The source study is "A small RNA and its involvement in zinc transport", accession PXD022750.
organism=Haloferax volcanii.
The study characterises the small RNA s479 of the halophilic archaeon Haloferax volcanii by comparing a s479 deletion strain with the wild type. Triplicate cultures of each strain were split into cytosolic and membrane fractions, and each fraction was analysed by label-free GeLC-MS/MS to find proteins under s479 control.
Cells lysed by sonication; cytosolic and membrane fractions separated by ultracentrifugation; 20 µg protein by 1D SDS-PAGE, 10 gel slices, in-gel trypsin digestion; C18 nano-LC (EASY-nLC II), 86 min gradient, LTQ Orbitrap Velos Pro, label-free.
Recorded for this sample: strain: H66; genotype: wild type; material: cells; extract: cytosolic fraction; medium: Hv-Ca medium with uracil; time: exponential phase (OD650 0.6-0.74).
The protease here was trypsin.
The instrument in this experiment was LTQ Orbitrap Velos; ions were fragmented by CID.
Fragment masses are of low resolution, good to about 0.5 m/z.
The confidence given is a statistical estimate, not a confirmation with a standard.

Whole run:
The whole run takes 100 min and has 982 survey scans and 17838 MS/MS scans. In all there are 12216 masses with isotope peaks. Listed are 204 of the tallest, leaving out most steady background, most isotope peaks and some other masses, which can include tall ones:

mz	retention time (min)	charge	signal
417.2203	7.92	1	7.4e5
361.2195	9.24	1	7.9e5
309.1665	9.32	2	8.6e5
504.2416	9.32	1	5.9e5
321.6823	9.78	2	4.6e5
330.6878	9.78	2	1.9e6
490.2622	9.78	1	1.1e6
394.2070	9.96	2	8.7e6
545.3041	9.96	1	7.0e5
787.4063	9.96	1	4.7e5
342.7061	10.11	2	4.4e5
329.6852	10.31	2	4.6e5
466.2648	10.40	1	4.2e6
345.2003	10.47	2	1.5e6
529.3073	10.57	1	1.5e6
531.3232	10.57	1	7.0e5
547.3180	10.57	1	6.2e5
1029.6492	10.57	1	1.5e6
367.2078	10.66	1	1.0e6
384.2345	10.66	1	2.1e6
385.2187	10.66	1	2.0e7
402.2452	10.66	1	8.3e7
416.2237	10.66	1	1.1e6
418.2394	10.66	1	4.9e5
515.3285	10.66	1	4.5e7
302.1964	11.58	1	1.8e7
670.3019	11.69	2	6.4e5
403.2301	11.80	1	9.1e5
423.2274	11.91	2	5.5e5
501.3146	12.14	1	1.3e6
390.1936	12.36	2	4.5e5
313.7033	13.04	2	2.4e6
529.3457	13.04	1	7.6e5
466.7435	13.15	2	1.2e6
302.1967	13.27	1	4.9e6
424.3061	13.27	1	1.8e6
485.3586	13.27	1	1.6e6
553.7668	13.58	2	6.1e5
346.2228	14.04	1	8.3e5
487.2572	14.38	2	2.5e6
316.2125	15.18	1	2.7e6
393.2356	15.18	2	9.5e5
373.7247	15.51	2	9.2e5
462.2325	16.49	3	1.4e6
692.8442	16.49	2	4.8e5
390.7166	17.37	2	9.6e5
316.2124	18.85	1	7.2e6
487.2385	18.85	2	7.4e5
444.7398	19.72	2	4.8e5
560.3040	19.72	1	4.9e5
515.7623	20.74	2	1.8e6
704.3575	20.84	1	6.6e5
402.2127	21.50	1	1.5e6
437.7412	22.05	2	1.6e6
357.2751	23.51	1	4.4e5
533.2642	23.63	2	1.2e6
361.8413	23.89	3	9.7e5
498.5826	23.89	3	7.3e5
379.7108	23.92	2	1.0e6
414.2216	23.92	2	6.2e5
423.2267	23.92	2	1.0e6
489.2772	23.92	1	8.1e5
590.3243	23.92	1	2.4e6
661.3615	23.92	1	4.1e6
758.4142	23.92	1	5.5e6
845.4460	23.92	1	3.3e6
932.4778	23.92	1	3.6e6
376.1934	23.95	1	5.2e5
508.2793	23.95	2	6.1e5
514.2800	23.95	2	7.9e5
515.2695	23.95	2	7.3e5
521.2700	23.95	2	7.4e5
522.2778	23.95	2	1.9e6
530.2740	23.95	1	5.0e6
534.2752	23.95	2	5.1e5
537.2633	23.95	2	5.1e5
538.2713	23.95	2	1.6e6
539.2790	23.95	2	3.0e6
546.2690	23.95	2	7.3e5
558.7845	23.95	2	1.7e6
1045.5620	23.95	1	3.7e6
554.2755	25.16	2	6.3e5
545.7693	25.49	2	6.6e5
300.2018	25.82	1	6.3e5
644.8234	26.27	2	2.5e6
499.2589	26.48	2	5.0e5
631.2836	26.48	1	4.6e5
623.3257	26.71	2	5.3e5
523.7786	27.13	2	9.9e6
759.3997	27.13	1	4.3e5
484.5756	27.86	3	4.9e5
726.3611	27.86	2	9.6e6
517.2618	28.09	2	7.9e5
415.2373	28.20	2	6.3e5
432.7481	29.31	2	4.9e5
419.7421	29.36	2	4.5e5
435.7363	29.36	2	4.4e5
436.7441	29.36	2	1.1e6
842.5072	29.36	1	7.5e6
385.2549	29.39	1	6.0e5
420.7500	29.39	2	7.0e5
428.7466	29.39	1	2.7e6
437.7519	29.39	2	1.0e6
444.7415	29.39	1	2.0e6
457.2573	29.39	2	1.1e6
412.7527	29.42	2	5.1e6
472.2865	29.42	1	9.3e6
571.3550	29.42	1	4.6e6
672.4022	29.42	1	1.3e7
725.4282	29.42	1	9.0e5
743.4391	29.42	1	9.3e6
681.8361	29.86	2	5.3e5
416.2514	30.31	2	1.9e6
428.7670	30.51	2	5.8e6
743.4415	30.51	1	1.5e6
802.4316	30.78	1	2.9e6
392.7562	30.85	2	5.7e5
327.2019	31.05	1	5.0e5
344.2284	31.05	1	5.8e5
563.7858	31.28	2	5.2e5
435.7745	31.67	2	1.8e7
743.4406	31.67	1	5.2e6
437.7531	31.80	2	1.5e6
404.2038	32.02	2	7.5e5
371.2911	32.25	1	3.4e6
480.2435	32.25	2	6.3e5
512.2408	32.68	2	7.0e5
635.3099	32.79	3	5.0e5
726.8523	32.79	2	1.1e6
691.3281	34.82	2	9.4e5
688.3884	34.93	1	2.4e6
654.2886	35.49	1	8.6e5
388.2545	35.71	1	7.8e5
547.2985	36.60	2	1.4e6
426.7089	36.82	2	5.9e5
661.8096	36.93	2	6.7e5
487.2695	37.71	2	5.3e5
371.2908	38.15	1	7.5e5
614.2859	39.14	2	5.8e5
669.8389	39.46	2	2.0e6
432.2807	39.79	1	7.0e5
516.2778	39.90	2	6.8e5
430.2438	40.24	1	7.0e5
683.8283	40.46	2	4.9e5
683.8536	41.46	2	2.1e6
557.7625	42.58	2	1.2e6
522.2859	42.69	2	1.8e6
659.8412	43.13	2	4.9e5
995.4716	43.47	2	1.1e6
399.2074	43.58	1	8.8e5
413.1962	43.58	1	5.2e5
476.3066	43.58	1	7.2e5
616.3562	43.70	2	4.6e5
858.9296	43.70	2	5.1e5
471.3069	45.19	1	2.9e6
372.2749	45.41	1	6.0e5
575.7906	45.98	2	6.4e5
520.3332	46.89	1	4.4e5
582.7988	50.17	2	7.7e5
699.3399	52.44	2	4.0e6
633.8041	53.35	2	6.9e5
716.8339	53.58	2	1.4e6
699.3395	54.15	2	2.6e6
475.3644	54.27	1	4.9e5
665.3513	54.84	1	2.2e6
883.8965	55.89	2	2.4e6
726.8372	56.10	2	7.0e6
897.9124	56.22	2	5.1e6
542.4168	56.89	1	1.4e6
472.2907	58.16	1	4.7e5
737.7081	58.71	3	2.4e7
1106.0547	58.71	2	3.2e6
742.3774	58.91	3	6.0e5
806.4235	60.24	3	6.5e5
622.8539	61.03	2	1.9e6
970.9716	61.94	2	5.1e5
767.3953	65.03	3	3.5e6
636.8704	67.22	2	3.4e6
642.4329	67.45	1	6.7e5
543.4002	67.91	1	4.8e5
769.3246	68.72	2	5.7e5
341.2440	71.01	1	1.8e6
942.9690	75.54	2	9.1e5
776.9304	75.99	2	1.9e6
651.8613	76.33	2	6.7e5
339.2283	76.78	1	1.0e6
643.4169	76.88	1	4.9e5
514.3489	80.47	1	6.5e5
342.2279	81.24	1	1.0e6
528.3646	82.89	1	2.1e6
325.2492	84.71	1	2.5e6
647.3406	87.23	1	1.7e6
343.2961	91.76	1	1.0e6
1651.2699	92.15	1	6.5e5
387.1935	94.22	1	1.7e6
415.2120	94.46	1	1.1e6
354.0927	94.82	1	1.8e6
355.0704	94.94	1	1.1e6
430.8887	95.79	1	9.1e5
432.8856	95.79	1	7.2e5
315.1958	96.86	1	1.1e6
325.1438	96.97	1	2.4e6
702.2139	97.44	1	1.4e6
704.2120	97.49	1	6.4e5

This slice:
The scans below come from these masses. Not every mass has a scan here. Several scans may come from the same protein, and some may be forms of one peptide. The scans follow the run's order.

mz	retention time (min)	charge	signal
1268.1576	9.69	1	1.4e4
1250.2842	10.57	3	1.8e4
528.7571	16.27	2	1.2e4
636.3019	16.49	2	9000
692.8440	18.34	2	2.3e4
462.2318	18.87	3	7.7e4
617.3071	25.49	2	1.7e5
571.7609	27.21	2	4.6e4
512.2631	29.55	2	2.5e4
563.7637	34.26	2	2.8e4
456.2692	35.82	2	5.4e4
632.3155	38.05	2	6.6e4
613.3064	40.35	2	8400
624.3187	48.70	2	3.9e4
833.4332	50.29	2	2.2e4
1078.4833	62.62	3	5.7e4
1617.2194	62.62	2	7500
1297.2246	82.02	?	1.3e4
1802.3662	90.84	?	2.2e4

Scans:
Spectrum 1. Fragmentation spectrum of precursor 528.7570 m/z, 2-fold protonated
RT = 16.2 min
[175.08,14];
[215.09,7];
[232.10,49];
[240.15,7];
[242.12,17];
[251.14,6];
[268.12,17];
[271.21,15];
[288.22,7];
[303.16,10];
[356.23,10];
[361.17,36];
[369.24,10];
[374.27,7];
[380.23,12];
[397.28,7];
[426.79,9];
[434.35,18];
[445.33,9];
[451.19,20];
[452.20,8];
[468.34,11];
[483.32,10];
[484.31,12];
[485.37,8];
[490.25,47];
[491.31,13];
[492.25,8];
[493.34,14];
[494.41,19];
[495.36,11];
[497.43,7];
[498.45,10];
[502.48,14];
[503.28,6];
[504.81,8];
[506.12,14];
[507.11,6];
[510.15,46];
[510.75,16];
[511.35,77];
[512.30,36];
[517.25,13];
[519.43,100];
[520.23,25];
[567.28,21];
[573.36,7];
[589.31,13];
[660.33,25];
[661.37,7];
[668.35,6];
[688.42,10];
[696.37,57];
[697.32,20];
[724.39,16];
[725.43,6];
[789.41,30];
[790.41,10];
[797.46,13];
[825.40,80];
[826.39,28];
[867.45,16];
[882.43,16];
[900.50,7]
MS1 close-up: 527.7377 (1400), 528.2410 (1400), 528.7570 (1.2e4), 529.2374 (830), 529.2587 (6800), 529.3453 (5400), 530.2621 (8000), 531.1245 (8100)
Marked peaks: 519.43 [precursor-H2O++], 825.40 [b7], 696.37 [b6], 232.10 [y2], 490.25 [y4], 361.17 [y3], 789.41 [y7], 826.39 [b7 isotope], 660.33 [y6], 567.28 [b5], 451.19 [b4-NH3], 697.32 [b6 isotope], 268.12 [b2], 882.43 [b8], 175.08 [y1], 589.31 [y5], 491.31 [y4 isotope], 380.23 [b3-NH3], 468.34 [b4], 369.24 [a3], 790.41 [y7 isotope], 452.20 [b4-NH3 isotope], 215.09 [y2-NH3], 240.15 [a2], 661.37 [y6 isotope], 397.28 [b3], 251.14 [b2-NH3], 668.35 [a6]
Plausible peptides:
* (-17.03)-QREAVEEGR | 0.99
Source protein: Translation initiation factor IF-2 subunit beta (JK351_08195, A0A8T5CAQ3)

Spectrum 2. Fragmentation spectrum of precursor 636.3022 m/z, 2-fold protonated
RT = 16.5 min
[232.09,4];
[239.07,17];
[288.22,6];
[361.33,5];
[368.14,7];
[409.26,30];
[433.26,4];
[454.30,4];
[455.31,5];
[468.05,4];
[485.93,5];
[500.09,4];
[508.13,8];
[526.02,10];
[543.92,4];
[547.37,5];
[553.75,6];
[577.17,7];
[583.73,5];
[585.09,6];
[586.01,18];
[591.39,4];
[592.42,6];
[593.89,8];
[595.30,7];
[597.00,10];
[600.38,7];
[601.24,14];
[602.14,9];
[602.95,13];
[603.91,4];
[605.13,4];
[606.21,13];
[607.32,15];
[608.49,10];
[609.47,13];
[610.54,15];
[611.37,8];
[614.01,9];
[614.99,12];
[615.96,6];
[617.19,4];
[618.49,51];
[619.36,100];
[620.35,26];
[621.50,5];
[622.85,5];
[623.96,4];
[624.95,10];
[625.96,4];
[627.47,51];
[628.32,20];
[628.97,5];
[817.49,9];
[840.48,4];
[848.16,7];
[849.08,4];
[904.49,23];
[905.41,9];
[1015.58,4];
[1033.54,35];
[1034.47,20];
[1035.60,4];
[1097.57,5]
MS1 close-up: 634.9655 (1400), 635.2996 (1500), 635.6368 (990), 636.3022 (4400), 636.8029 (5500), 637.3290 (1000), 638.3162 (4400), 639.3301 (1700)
Marked peaks: 627.47 [precursor-H2O++], 1033.54 [y10], 409.26 [y8++], 904.49 [y9], 1034.47 [y10 isotope], 586.01 [y11++], 239.07 [b2], 817.49 [y8], 905.41 [y9 isotope], 368.14 [b3], 361.33 [y3], 1097.57 [b11], 455.31 [b4], 840.48 [b8], 1015.58 [y10-H2O]
Plausible peptides:
* THESGSQIAADR | 0.99
Source protein: Type IV pilin N-terminal domain-containing protein (JK351_10340, A0A8T5CZW9)

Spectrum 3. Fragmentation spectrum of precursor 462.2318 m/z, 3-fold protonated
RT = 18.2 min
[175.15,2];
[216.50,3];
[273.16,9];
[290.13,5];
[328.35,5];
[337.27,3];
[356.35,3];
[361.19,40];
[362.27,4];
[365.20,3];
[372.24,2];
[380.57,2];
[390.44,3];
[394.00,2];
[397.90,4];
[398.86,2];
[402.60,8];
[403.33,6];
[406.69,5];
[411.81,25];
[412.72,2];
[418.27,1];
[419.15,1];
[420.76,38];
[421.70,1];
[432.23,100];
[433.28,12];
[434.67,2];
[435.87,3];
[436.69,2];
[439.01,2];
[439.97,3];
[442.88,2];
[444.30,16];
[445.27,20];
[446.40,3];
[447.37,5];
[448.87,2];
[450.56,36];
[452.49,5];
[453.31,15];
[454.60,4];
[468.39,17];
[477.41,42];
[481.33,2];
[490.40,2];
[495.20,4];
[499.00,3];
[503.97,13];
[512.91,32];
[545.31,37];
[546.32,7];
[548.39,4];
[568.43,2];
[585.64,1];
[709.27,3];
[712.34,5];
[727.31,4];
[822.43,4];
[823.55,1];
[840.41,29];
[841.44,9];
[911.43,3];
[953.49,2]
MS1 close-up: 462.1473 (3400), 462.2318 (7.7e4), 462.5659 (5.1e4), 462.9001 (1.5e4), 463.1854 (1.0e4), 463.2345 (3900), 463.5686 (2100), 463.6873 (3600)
Marked peaks: 432.23 [y4], 477.41 [b9++], 361.19 [y3], 420.76 [b8++], 545.31 [y5], 512.91 [b10++], 840.41 [b8], 411.81 [b8-H2O++], 468.39 [b9-H2O++], 503.97 [b10-H2O++], 433.28 [y4 isotope], 273.16 [y2-NH3 or y5++], 841.44 [b8 isotope], 546.32 [y5 isotope], 712.34 [b7], 290.13 [y2], 822.43 [b8-H2O], 548.39 [b11++], 362.27 [y3 isotope], 337.27 [y6++], 953.49 [b9], 823.55 [b8-H2O isotope]
Plausible peptides:
* ITHESGSQIAADR | 0.99
Source protein: Type IV pilin N-terminal domain-containing protein (JK351_10340, A0A8T5CZW9)

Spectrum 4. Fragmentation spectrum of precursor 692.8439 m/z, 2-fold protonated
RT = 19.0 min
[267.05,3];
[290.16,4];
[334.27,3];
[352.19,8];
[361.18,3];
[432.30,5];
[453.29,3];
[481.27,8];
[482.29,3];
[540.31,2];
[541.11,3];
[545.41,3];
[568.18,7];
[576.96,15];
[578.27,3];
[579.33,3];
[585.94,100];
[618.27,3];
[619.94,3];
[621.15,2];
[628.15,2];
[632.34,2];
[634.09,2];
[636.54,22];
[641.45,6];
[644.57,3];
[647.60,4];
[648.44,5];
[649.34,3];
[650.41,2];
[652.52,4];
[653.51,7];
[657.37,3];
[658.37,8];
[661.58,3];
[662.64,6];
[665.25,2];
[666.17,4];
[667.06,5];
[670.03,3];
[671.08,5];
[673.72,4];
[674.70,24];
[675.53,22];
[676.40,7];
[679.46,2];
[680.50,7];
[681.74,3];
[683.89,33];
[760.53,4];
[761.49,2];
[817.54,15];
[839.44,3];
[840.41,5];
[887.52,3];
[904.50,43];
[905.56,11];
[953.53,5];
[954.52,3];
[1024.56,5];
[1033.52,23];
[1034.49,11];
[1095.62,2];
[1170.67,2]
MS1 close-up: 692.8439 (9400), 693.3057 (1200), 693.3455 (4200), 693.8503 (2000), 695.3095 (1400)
The same neutral mass as scan 3, at another charge. The peaks in common include that scan's b8, b9, y2, y3, y4 and y5.
Marked peaks: 585.94 [y11++], 904.50 [y9], 683.89 [precursor-H2O++], 1033.52 [y10], 636.54 [y12++], 817.54 [y8], 576.96 [y11-H2O++], 1034.49 [y10 isotope], 905.56 [y9 isotope], 352.19 [b3], 481.27 [b4], 840.41 [b8], 953.53 [b9], 432.30 [y4], 1024.56 [b10], 290.16 [y2], 760.53 [y7], 361.18 [y3], 545.41 [y5], 334.27 [b3-H2O], 482.29 [b4 isotope], 887.52 [y9-NH3], 954.52 [b9 isotope], 453.29 [a4], 1170.67 [y11], 1095.62 [b11], 540.31 [a5]
Plausible peptides:
* ITHESGSQIAADR | 0.99
Source protein: Type IV pilin N-terminal domain-containing protein (JK351_10340, A0A8T5CZW9)

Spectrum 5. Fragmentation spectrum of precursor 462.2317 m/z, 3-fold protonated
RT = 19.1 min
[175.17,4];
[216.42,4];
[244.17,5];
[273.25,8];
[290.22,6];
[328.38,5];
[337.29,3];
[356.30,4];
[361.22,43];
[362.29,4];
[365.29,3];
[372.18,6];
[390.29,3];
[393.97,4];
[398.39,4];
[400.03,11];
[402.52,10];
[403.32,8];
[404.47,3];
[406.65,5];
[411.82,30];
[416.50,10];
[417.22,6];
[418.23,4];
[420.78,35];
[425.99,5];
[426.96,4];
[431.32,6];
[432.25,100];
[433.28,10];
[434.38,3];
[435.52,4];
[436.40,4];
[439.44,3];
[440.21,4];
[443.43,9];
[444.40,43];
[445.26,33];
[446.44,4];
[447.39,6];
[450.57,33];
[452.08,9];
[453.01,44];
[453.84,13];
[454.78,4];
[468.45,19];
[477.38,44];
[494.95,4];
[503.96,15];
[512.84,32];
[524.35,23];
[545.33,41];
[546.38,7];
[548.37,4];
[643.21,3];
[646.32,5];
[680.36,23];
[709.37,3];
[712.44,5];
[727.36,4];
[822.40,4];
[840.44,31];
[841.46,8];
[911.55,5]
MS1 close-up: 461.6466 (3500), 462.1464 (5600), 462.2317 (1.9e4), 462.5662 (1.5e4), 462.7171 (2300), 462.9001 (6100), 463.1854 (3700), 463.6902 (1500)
Same neutral mass as scan 4, at another charge and at about the same time. Shared peaks include that scan's b8, y2, y3, y4 and y5.
Marked peaks: 432.25 [y4], 453.01 [y9++], 477.38 [b9++], 361.22 [y3], 545.33 [y5], 420.78 [b8++], 512.84 [b10++], 840.44 [b8], 411.82 [b8-H2O++], 468.45 [b9-H2O++], 503.96 [b10-H2O++], 433.28 [y4 isotope], 841.46 [b8 isotope], 546.38 [y5 isotope], 290.22 [y2], 712.44 [b7], 362.29 [y3 isotope], 548.37 [b11++], 175.17 [y1], 337.29 [y6++]
Plausible peptides:
* ITHESGSQIAADR | 0.99
Source protein: Type IV pilin N-terminal domain-containing protein (JK351_10340, A0A8T5CZW9)

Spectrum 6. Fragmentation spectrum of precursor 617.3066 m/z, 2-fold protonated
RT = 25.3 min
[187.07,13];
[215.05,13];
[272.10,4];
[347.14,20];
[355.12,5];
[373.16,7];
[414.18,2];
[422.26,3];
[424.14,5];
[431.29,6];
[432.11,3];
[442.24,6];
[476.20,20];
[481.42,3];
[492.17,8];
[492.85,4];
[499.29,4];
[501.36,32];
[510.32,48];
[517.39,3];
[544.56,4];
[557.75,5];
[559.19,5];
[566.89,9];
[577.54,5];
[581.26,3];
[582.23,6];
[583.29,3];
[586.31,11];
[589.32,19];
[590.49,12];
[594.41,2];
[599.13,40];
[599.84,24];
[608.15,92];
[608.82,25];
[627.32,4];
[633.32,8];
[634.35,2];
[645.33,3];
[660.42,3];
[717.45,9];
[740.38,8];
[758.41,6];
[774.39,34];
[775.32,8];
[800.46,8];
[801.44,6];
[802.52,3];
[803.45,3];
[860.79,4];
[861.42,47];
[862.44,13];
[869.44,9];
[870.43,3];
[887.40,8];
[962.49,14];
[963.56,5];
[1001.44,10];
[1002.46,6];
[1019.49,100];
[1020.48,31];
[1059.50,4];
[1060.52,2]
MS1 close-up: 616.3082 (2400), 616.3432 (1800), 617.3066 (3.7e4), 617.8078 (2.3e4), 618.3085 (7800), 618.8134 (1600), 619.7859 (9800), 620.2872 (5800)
Marked peaks: 1019.49 [y10], 608.15 [precursor-H2O++], 510.32 [y10++], 861.42 [y8], 774.39 [y7], 501.36 [y10-H2O++], 1020.48 [y10 isotope], 347.14 [y3], 476.20 [y4], 589.32 [y5], 962.49 [y9], 862.44 [y8 isotope], 215.05 [b2], 187.07 [a2], 1001.44 [y10-H2O], 869.44 [b9-H2O], 566.89 [y11++], 717.45 [y6], 775.32 [y7 isotope], 887.40 [b9], 740.38 [b8-H2O], 373.16 [b4], 431.29 [y8++], 442.24 [b5-H2O], 758.41 [b8], 355.12 [b4-H2O], 963.56 [y9 isotope], 499.29 [b6-H2O], 1059.50 [b11], 627.32 [b7-H2O], 645.33 [b7], 517.39 [b6], 1060.52 [b11 isotope]
Plausible peptides:
* TLGTSGQLEGDR | 0.99
Source protein: Translation initiation factor IF-2 subunit beta (JK351_08195, A0A8T5CAQ3)

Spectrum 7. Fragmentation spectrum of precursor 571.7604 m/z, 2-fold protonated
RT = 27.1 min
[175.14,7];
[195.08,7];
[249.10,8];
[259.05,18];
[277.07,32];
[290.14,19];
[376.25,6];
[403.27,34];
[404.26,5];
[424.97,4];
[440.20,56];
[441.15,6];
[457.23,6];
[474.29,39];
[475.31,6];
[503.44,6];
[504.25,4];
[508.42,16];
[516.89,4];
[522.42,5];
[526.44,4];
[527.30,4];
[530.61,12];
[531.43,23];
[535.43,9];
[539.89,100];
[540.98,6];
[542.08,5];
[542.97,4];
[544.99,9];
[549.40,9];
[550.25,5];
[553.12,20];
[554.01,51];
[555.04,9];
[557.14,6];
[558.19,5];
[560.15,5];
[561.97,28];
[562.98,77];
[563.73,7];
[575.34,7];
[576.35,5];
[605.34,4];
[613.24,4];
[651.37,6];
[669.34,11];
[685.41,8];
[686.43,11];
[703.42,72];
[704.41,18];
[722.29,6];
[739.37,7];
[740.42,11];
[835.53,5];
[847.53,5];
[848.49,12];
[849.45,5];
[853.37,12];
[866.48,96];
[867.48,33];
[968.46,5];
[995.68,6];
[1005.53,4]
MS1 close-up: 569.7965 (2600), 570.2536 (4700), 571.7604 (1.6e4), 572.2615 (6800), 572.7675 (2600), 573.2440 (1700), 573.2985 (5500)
Marked peaks: 866.48 [y7], 562.98 [precursor-H2O++], 703.42 [y6], 440.20 [b3], 474.29 [y4], 403.27 [y3], 867.48 [y7 isotope], 277.07 [b2], 290.14 [y2], 259.05 [b2-H2O], 704.41 [y6 isotope], 853.37 [b7], 848.49 [y7-H2O], 740.42 [b6], 669.34 [b5], 686.43 [y6-NH3], 685.41 [y6-H2O], 249.10 [a2], 575.34 [y5], 175.14 [y1], 441.15 [b3 isotope], 475.31 [y4 isotope], 651.37 [b5-H2O], 457.23 [y4-NH3], 722.29 [b6-H2O], 968.46 [b8], 835.53 [b7-H2O], 404.26 [y3 isotope]
Plausible peptides:
* M(+15.99)EYQTALDR | 0.99
Source protein: Translation initiation factor IF-2 subunit beta (JK351_08195, A0A8T5CAQ3)

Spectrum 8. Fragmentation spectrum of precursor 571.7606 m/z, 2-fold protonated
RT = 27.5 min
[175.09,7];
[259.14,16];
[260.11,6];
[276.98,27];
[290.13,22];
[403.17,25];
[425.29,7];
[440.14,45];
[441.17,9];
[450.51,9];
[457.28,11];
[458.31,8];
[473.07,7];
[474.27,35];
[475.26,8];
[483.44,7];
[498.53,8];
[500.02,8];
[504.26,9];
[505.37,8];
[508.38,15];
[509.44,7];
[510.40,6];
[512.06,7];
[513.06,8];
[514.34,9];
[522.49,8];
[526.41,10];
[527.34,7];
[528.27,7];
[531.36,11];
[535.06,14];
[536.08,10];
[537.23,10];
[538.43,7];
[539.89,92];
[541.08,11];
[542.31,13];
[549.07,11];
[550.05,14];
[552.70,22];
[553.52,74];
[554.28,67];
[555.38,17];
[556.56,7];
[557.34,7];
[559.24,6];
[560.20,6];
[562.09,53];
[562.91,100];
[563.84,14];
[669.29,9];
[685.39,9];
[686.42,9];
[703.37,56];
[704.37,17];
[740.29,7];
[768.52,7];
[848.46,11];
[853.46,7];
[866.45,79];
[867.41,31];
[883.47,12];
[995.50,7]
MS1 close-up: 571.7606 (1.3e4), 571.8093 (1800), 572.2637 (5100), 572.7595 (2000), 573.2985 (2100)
The same precursor as scan 7 and at about the same time. The peaks in common include that scan's b6, b7, y1, y2, y3, y4, y6 and y7.
Marked peaks: 562.91 [precursor-H2O++], 866.45 [y7], 703.37 [y6], 440.14 [b3], 474.27 [y4], 867.41 [y7 isotope], 276.98 [b2], 403.17 [y3], 290.13 [y2], 704.37 [y6 isotope], 259.14 [b2-H2O], 848.46 [y7-H2O], 685.39 [y6-H2O], 669.29 [b5], 441.17 [b3 isotope], 475.26 [y4 isotope], 740.29 [b6], 853.46 [b7], 557.34 [y5-H2O], 995.50 [y8], 175.09 [y1]
Plausible peptides:
* M(+15.99)EYQTALDR | 0.99
Source protein: Translation initiation factor IF-2 subunit beta (JK351_08195, A0A8T5CAQ3)

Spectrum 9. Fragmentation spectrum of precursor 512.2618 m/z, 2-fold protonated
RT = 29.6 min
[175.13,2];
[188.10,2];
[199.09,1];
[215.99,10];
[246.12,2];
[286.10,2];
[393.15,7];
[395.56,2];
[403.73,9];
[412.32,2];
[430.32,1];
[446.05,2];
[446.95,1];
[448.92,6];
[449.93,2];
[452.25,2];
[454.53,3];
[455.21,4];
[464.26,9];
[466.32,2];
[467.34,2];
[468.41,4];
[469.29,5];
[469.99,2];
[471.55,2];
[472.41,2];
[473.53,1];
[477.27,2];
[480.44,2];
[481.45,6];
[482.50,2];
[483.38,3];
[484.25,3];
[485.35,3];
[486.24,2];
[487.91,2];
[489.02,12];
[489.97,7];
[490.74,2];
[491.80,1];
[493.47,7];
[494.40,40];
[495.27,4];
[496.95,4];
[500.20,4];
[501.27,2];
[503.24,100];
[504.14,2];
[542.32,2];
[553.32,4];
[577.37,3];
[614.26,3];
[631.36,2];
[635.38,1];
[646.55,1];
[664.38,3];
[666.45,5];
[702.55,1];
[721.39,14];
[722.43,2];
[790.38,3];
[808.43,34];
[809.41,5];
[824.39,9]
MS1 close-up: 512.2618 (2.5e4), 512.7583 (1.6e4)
Marked peaks: 503.24 [precursor-H2O++], 808.43 [y8], 721.39 [y7], 215.99 [b2], 464.26 [y4], 393.15 [y3], 809.41 [y8 isotope], 455.21 [y9++], 790.38 [y8-H2O], 577.37 [y5], 614.26 [b7-NH3], 664.38 [y6], 542.32 [b6-H2O], 286.10 [b3-NH3], 188.10 [a2], 722.43 [y7 isotope], 175.13 [y1]
Plausible peptides:
* NTSGSLAFAR | 0.90
Source protein: Translation initiation factor IF-2 subunit beta (JK351_08195, A0A8T5CAQ3)

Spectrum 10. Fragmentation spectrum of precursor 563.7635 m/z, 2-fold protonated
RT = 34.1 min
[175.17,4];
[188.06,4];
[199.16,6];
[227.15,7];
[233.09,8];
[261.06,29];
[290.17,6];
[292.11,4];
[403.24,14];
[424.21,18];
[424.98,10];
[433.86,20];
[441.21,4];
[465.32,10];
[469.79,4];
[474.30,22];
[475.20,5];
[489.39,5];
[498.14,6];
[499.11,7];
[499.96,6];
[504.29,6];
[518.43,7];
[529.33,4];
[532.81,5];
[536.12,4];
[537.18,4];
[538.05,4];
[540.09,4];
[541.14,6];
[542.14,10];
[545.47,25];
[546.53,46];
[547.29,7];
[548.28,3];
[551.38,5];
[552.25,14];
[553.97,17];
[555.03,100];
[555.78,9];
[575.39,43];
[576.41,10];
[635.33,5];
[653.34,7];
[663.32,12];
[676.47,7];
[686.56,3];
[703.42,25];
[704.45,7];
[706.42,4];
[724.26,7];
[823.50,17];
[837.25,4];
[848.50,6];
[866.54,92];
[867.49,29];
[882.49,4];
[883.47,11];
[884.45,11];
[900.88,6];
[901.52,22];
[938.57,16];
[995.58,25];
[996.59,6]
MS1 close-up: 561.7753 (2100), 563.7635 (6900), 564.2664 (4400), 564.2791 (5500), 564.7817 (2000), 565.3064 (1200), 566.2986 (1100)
Relative to scan 7, the neutral mass is about 15.99 Da lighter. Shared peaks include that scan's y1, y2, y3, y4, y5, y6 and y7. Shifted by that mass: scan 7's b2 to 261.06, b3 to 424.21, b5 to 653.34, b6 to 724.26.
Marked peaks: 555.03 [precursor-H2O++], 866.54 [y7], 575.39 [y5], 261.06 [b2], 867.49 [y7 isotope], 703.42 [y6], 995.58 [y8], 474.30 [y4], 433.86 [y7++], 424.21 [b3], 403.24 [y3], 552.25 [b4], 576.41 [y5 isotope], 233.09 [a2], 653.34 [b5], 704.45 [y6 isotope], 724.26 [b6], 290.17 [y2], 996.59 [y8 isotope], 848.50 [y7-H2O], 475.20 [y4 isotope], 635.33 [b5-H2O], 706.42 [b6-H2O], 175.17 [y1]
Plausible peptides:
* MEYQTALDR | 0.99
Source protein: Translation initiation factor IF-2 subunit beta (JK351_08195, A0A8T5CAQ3)

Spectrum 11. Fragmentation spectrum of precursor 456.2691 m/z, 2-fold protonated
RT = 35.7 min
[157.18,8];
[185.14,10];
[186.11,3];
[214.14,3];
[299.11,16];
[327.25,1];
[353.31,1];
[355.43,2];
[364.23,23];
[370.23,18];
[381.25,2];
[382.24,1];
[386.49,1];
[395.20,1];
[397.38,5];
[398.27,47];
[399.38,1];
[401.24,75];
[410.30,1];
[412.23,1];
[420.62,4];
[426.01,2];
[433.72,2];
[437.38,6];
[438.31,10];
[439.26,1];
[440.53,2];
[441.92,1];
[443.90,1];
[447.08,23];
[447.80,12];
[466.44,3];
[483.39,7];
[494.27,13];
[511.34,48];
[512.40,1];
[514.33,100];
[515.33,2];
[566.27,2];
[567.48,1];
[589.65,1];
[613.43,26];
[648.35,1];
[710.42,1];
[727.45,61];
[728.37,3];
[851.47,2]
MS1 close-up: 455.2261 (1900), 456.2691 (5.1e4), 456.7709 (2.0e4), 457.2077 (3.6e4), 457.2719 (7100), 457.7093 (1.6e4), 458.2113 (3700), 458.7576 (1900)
Marked peaks: 514.33 [y4], 401.24 [y3], 727.45 [y6], 511.34 [b5], 398.27 [b4], 613.43 [y5], 364.23 [y6++], 447.08 [precursor-H2O++], 370.23 [a4], 299.11 [b3], 494.27 [b5-NH3], 185.14 [b2], 483.39 [a5], 728.37 [y6 isotope], 515.33 [y4 isotope], 512.40 [b5 isotope], 399.38 [b4 isotope]
Plausible peptides:
* ALNVLPER | 0.99
Source protein: Translation initiation factor IF-2 subunit beta (JK351_08195, A0A8T5CAQ3)

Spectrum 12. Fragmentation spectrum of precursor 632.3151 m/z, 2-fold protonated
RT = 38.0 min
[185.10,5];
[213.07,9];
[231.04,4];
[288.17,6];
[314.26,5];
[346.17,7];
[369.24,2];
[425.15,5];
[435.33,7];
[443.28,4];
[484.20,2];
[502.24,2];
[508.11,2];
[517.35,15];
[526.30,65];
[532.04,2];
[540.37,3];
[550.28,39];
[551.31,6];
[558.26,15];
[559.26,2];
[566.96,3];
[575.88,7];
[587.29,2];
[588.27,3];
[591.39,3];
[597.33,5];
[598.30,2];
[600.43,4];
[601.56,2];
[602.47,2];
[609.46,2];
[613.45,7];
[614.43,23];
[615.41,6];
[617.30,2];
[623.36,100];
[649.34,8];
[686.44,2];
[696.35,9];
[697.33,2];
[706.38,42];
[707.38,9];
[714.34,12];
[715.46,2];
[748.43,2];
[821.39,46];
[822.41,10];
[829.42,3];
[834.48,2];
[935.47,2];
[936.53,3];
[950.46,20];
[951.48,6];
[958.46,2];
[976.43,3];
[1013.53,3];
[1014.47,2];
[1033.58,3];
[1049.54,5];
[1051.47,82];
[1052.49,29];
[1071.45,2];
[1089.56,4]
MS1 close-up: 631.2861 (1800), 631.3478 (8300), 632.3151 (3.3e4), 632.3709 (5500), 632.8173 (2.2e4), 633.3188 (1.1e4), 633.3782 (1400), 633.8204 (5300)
Marked peaks: 623.36 [precursor-H2O++], 1051.47 [y9], 526.30 [y9++], 821.39 [y7], 706.38 [y6], 550.28 [y4], 1052.49 [y9 isotope], 950.46 [y8], 558.26 [b5], 517.35 [y9-H2O++], 714.34 [b7], 822.41 [y7 isotope], 213.07 [b2], 696.35 [b7-H2O], 707.38 [y6 isotope], 649.34 [y5], 575.88 [y10++], 435.33 [y3], 951.48 [y8 isotope], 288.17 [y2], 551.31 [y4 isotope], 314.26 [b3], 597.33 [b6-H2O], 185.10 [a2], 443.28 [b4], 1089.56 [b10], 540.37 [b5-H2O], 829.42 [b8], 976.43 [b9], 715.46 [b7 isotope], 1071.45 [b10-H2O], 697.33 [b7-H2O isotope], 559.26 [b5 isotope], 958.46 [b9-H2O]
Plausible peptides:
* LVTEDGVDM(+15.99)LR | 0.99
Source protein: Translation initiation factor IF-2 subunit beta (JK351_08195, A0A8T5CAQ3)

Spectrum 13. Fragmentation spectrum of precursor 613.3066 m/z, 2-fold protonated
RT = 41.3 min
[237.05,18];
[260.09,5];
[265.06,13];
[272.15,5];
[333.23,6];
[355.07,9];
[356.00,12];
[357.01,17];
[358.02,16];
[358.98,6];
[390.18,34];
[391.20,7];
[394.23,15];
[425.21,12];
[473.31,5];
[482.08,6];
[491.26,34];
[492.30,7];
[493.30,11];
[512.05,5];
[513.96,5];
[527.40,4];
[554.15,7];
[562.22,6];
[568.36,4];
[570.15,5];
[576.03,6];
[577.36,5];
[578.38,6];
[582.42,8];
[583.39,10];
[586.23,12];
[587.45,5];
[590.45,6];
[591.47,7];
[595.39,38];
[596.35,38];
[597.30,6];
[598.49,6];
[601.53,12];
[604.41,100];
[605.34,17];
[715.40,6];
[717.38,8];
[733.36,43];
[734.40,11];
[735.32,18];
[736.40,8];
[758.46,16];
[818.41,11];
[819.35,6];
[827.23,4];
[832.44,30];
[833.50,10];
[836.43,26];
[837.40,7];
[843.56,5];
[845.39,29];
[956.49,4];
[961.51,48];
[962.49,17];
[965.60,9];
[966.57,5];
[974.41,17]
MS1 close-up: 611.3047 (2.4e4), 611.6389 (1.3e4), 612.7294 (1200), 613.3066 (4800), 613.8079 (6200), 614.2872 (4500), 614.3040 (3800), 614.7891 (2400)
Marked peaks: 961.51 [y9], 733.36 [y7], 491.26 [y5], 390.18 [y4], 832.44 [y8], 836.43 [b7], 237.05 [a2], 735.32 [b6], 962.49 [y9 isotope], 394.23 [b3], 265.06 [b2], 734.40 [y7 isotope], 493.30 [b4], 818.41 [b7-H2O], 833.50 [y8 isotope], 736.40 [b6 isotope], 717.38 [b6-H2O], 492.30 [y5 isotope], 391.20 [y4 isotope], 837.40 [b7 isotope], 333.23 [y3], 715.40 [y7-H2O], 819.35 [b7-H2O isotope], 473.31 [y5-H2O]
Plausible peptides:
* TYEVEITGTGR | 0.99
Source protein: Translation initiation factor IF-2 subunit beta (JK351_08195, A0A8T5CAQ3)

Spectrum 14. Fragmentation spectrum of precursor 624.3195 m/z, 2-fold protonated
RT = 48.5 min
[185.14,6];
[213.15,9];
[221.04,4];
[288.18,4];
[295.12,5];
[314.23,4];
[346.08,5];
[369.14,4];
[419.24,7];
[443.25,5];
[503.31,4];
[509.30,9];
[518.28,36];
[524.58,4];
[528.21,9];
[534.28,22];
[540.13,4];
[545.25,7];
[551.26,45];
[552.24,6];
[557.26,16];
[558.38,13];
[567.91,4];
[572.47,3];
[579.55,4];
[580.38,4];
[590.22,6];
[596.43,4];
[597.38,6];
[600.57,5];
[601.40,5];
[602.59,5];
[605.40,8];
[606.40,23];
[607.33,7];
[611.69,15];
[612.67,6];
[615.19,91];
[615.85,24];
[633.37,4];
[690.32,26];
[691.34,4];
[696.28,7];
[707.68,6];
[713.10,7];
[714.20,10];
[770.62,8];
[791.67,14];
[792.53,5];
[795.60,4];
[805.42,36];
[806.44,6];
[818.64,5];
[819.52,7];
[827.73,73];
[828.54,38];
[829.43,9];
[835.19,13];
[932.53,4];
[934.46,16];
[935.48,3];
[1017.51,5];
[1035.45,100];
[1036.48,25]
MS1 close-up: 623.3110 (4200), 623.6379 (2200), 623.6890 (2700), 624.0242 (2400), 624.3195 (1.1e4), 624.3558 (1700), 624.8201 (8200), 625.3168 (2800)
Compared with scan 12, this peptide measures about 15.99 Da lighter. Recurring here: that scan's b2, b3, b4, b8 and y2. Shifted by that mass: scan 12's y3 to 419.24, y4 to 534.28, y5 to 633.37, y6 to 690.32, y7 to 805.42.
Marked peaks: 1035.45 [y9], 615.19 [precursor-H2O++], 518.28 [y9++], 805.42 [y7], 690.32 [y6], 1036.48 [y9 isotope], 534.28 [y4], 934.46 [y8], 509.30 [y9-H2O++], 213.15 [b2], 829.43 [b8], 696.28 [b7-H2O], 419.24 [y3], 185.14 [a2], 806.44 [y7 isotope], 597.38 [b6-H2O], 443.25 [b4], 1017.51 [y9-H2O], 691.34 [y6 isotope], 314.23 [b3], 633.37 [y5], 567.91 [y10++], 288.18 [y2], 935.48 [y8 isotope]
Plausible peptides:
* LVTEDGVDMLR | 0.99
Source protein: Translation initiation factor IF-2 subunit beta (JK351_08195, A0A8T5CAQ3)

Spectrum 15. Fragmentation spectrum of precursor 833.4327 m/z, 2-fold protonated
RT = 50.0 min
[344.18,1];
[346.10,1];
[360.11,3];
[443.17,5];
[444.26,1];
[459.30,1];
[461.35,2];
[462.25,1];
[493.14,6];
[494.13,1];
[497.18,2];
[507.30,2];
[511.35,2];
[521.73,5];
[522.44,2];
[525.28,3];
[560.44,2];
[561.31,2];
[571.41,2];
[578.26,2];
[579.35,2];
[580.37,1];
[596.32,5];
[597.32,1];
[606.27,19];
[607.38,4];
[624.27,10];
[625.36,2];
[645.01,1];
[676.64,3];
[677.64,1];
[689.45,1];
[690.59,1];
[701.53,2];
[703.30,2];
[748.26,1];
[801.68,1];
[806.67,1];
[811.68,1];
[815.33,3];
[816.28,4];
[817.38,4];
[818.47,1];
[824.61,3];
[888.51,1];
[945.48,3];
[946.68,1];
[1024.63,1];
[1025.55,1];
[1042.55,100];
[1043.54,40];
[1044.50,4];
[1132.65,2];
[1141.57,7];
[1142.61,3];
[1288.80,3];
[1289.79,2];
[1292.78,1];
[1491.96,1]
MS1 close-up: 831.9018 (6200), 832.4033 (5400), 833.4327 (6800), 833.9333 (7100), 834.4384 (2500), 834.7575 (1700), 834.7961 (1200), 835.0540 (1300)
Marked peaks: 1042.55 [y10], 1043.54 [y10 isotope], 606.27 [b5-H2O], 624.27 [b5], 1141.57 [y11], 521.73 [y10++], 596.32 [a5], 607.38 [b5-H2O isotope], 360.11 [b3-H2O], 525.28 [b4], 945.48 [y9], 1142.61 [y11 isotope], 1288.80 [y12], 824.61 [precursor-H2O++], 1289.79 [y12 isotope], 571.41 [y11++], 701.53 [y13++], 625.36 [b5 isotope]
Plausible peptides:
* YTIFVPGAQEGQTVR | 0.99
Source protein: Translation initiation factor IF-2 subunit beta (JK351_08195, A0A8T5CAQ3)

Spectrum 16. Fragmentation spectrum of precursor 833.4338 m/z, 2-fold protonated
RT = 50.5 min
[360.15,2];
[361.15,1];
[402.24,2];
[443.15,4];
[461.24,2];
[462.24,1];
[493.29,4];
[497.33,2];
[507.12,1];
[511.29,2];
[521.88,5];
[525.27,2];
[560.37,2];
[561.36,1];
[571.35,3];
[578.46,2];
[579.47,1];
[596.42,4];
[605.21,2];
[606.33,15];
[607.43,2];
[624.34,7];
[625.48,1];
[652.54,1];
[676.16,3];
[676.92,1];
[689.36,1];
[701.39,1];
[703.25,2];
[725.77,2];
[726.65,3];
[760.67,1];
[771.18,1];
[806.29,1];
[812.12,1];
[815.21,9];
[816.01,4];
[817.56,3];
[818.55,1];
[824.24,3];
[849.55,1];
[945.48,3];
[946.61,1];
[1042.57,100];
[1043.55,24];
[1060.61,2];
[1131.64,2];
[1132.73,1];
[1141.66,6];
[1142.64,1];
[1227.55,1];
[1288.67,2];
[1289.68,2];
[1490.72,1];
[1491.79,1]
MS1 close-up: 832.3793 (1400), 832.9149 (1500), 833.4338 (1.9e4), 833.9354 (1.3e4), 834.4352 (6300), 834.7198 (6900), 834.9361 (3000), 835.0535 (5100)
Same precursor as scan 15 and at about the same time. The peaks in common include that scan's b4, b5, y9, y10, y10++, y11, y11++ and y12.
Marked peaks: 1042.57 [y10], 1043.55 [y10 isotope], 606.33 [b5-H2O], 624.34 [b5], 1141.66 [y11], 521.88 [y10++], 596.42 [a5], 571.35 [y11++], 945.48 [y9], 817.56 [y7], 525.27 [b4], 1288.67 [y12], 607.43 [b5-H2O isotope], 560.37 [y5], 1289.68 [y12 isotope], 1491.79 [b14], 1142.64 [y11 isotope], 818.55 [y7 isotope], 946.61 [y9 isotope], 625.48 [b5 isotope]
Plausible peptides:
* YTIFVPGAQEGQTVR | 0.99
Source protein: Translation initiation factor IF-2 subunit beta (JK351_08195, A0A8T5CAQ3)

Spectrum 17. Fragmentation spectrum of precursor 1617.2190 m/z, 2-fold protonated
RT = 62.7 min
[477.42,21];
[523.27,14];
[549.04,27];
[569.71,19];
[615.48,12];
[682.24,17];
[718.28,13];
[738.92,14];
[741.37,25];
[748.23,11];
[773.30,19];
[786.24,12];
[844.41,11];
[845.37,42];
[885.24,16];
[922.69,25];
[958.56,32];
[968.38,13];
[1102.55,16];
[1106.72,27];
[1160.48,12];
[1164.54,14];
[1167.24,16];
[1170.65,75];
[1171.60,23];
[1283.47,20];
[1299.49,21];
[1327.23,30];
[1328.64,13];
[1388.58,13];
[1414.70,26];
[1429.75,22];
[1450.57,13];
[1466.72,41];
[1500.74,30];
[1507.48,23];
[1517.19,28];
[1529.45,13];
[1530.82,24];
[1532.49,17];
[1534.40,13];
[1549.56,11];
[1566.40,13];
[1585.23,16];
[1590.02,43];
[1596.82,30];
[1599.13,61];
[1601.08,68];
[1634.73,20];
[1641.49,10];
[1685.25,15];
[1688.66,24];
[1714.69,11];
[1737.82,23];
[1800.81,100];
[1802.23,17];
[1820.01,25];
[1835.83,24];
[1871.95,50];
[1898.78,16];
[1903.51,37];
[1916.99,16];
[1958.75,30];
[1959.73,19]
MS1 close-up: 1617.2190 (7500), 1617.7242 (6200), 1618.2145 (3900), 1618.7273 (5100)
Marked peaks: 1800.81 [y17], 1170.65 [y11], 1601.08 [y15], 1871.95 [y18], 845.37 [y8], 958.56 [y9], 1958.75 [y19], 1517.19 [y31++], 1414.70 [y13], 1820.01 [b20], 1171.60 [y11 isotope], 1299.49 [y12], 1959.73 [y19 isotope], 1916.99 [b21-H2O], 615.48 [y6-H2O], 1160.48 [b13], 844.41 [b9], 748.23 [y7]
Plausible peptides:
* LSVSVTGAEN(+0.98)GSGDSASLADDEPDIPDPM(+15.99)NAGK | 0.90
Source protein: Type IV pilin N-terminal domain-containing protein (JK351_10340, A0A8T5CZW9)

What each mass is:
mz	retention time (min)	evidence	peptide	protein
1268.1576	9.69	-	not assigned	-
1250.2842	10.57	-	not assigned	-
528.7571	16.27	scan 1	(-17.03)-QREAVEEGR	Translation initiation factor IF-2 subunit beta (A0A8T5CAQ3)
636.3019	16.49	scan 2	THESGSQIAADR	Type IV pilin N-terminal domain-containing protein (A0A8T5CZW9)
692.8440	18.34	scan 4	ITHESGSQIAADR	Type IV pilin N-terminal domain-containing protein (A0A8T5CZW9)
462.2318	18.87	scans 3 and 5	ITHESGSQIAADR	Type IV pilin N-terminal domain-containing protein (A0A8T5CZW9)
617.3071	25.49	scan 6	TLGTSGQLEGDR	Translation initiation factor IF-2 subunit beta (A0A8T5CAQ3)
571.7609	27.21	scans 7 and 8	M(+15.99)EYQTALDR	Translation initiation factor IF-2 subunit beta (A0A8T5CAQ3)
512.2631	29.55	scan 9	NTSGSLAFAR	Translation initiation factor IF-2 subunit beta (A0A8T5CAQ3)
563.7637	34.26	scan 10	MEYQTALDR	Translation initiation factor IF-2 subunit beta (A0A8T5CAQ3)
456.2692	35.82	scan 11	ALNVLPER	Translation initiation factor IF-2 subunit beta (A0A8T5CAQ3)
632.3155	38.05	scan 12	LVTEDGVDM(+15.99)LR	Translation initiation factor IF-2 subunit beta (A0A8T5CAQ3)
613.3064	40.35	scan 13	TYEVEITGTGR	Translation initiation factor IF-2 subunit beta (A0A8T5CAQ3)
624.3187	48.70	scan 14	LVTEDGVDMLR	Translation initiation factor IF-2 subunit beta (A0A8T5CAQ3)
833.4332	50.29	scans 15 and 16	YTIFVPGAQEGQTVR	Translation initiation factor IF-2 subunit beta (A0A8T5CAQ3)
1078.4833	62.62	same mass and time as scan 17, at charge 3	LSVSVTGAEN(+0.98)GSGDSASLADDEPDIPDPM(+15.99)NAGK	Type IV pilin N-terminal domain-containing protein (A0A8T5CZW9)
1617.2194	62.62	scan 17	LSVSVTGAEN(+0.98)GSGDSASLADDEPDIPDPM(+15.99)NAGK	Type IV pilin N-terminal domain-containing protein (A0A8T5CZW9)
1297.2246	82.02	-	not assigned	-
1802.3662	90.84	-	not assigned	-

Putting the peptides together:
- Scans 1, 6, 7, 8, 9, 10, 11, 12, 13, 14, 15 and 16: 8 peptides of Translation initiation factor IF-2 subunit beta (JK351_08195, A0A8T5CAQ3). These scans cover residues 1-17, 64-75, 111-121, 142-161, 172-186 and 191-200 of its 202 residues.
- Scans 2, 3, 4, 5 and 17: 3 peptides of Type IV pilin N-terminal domain-containing protein (JK351_10340, A0A8T5CZW9). These scans cover residues 76-121 of its 173 residues.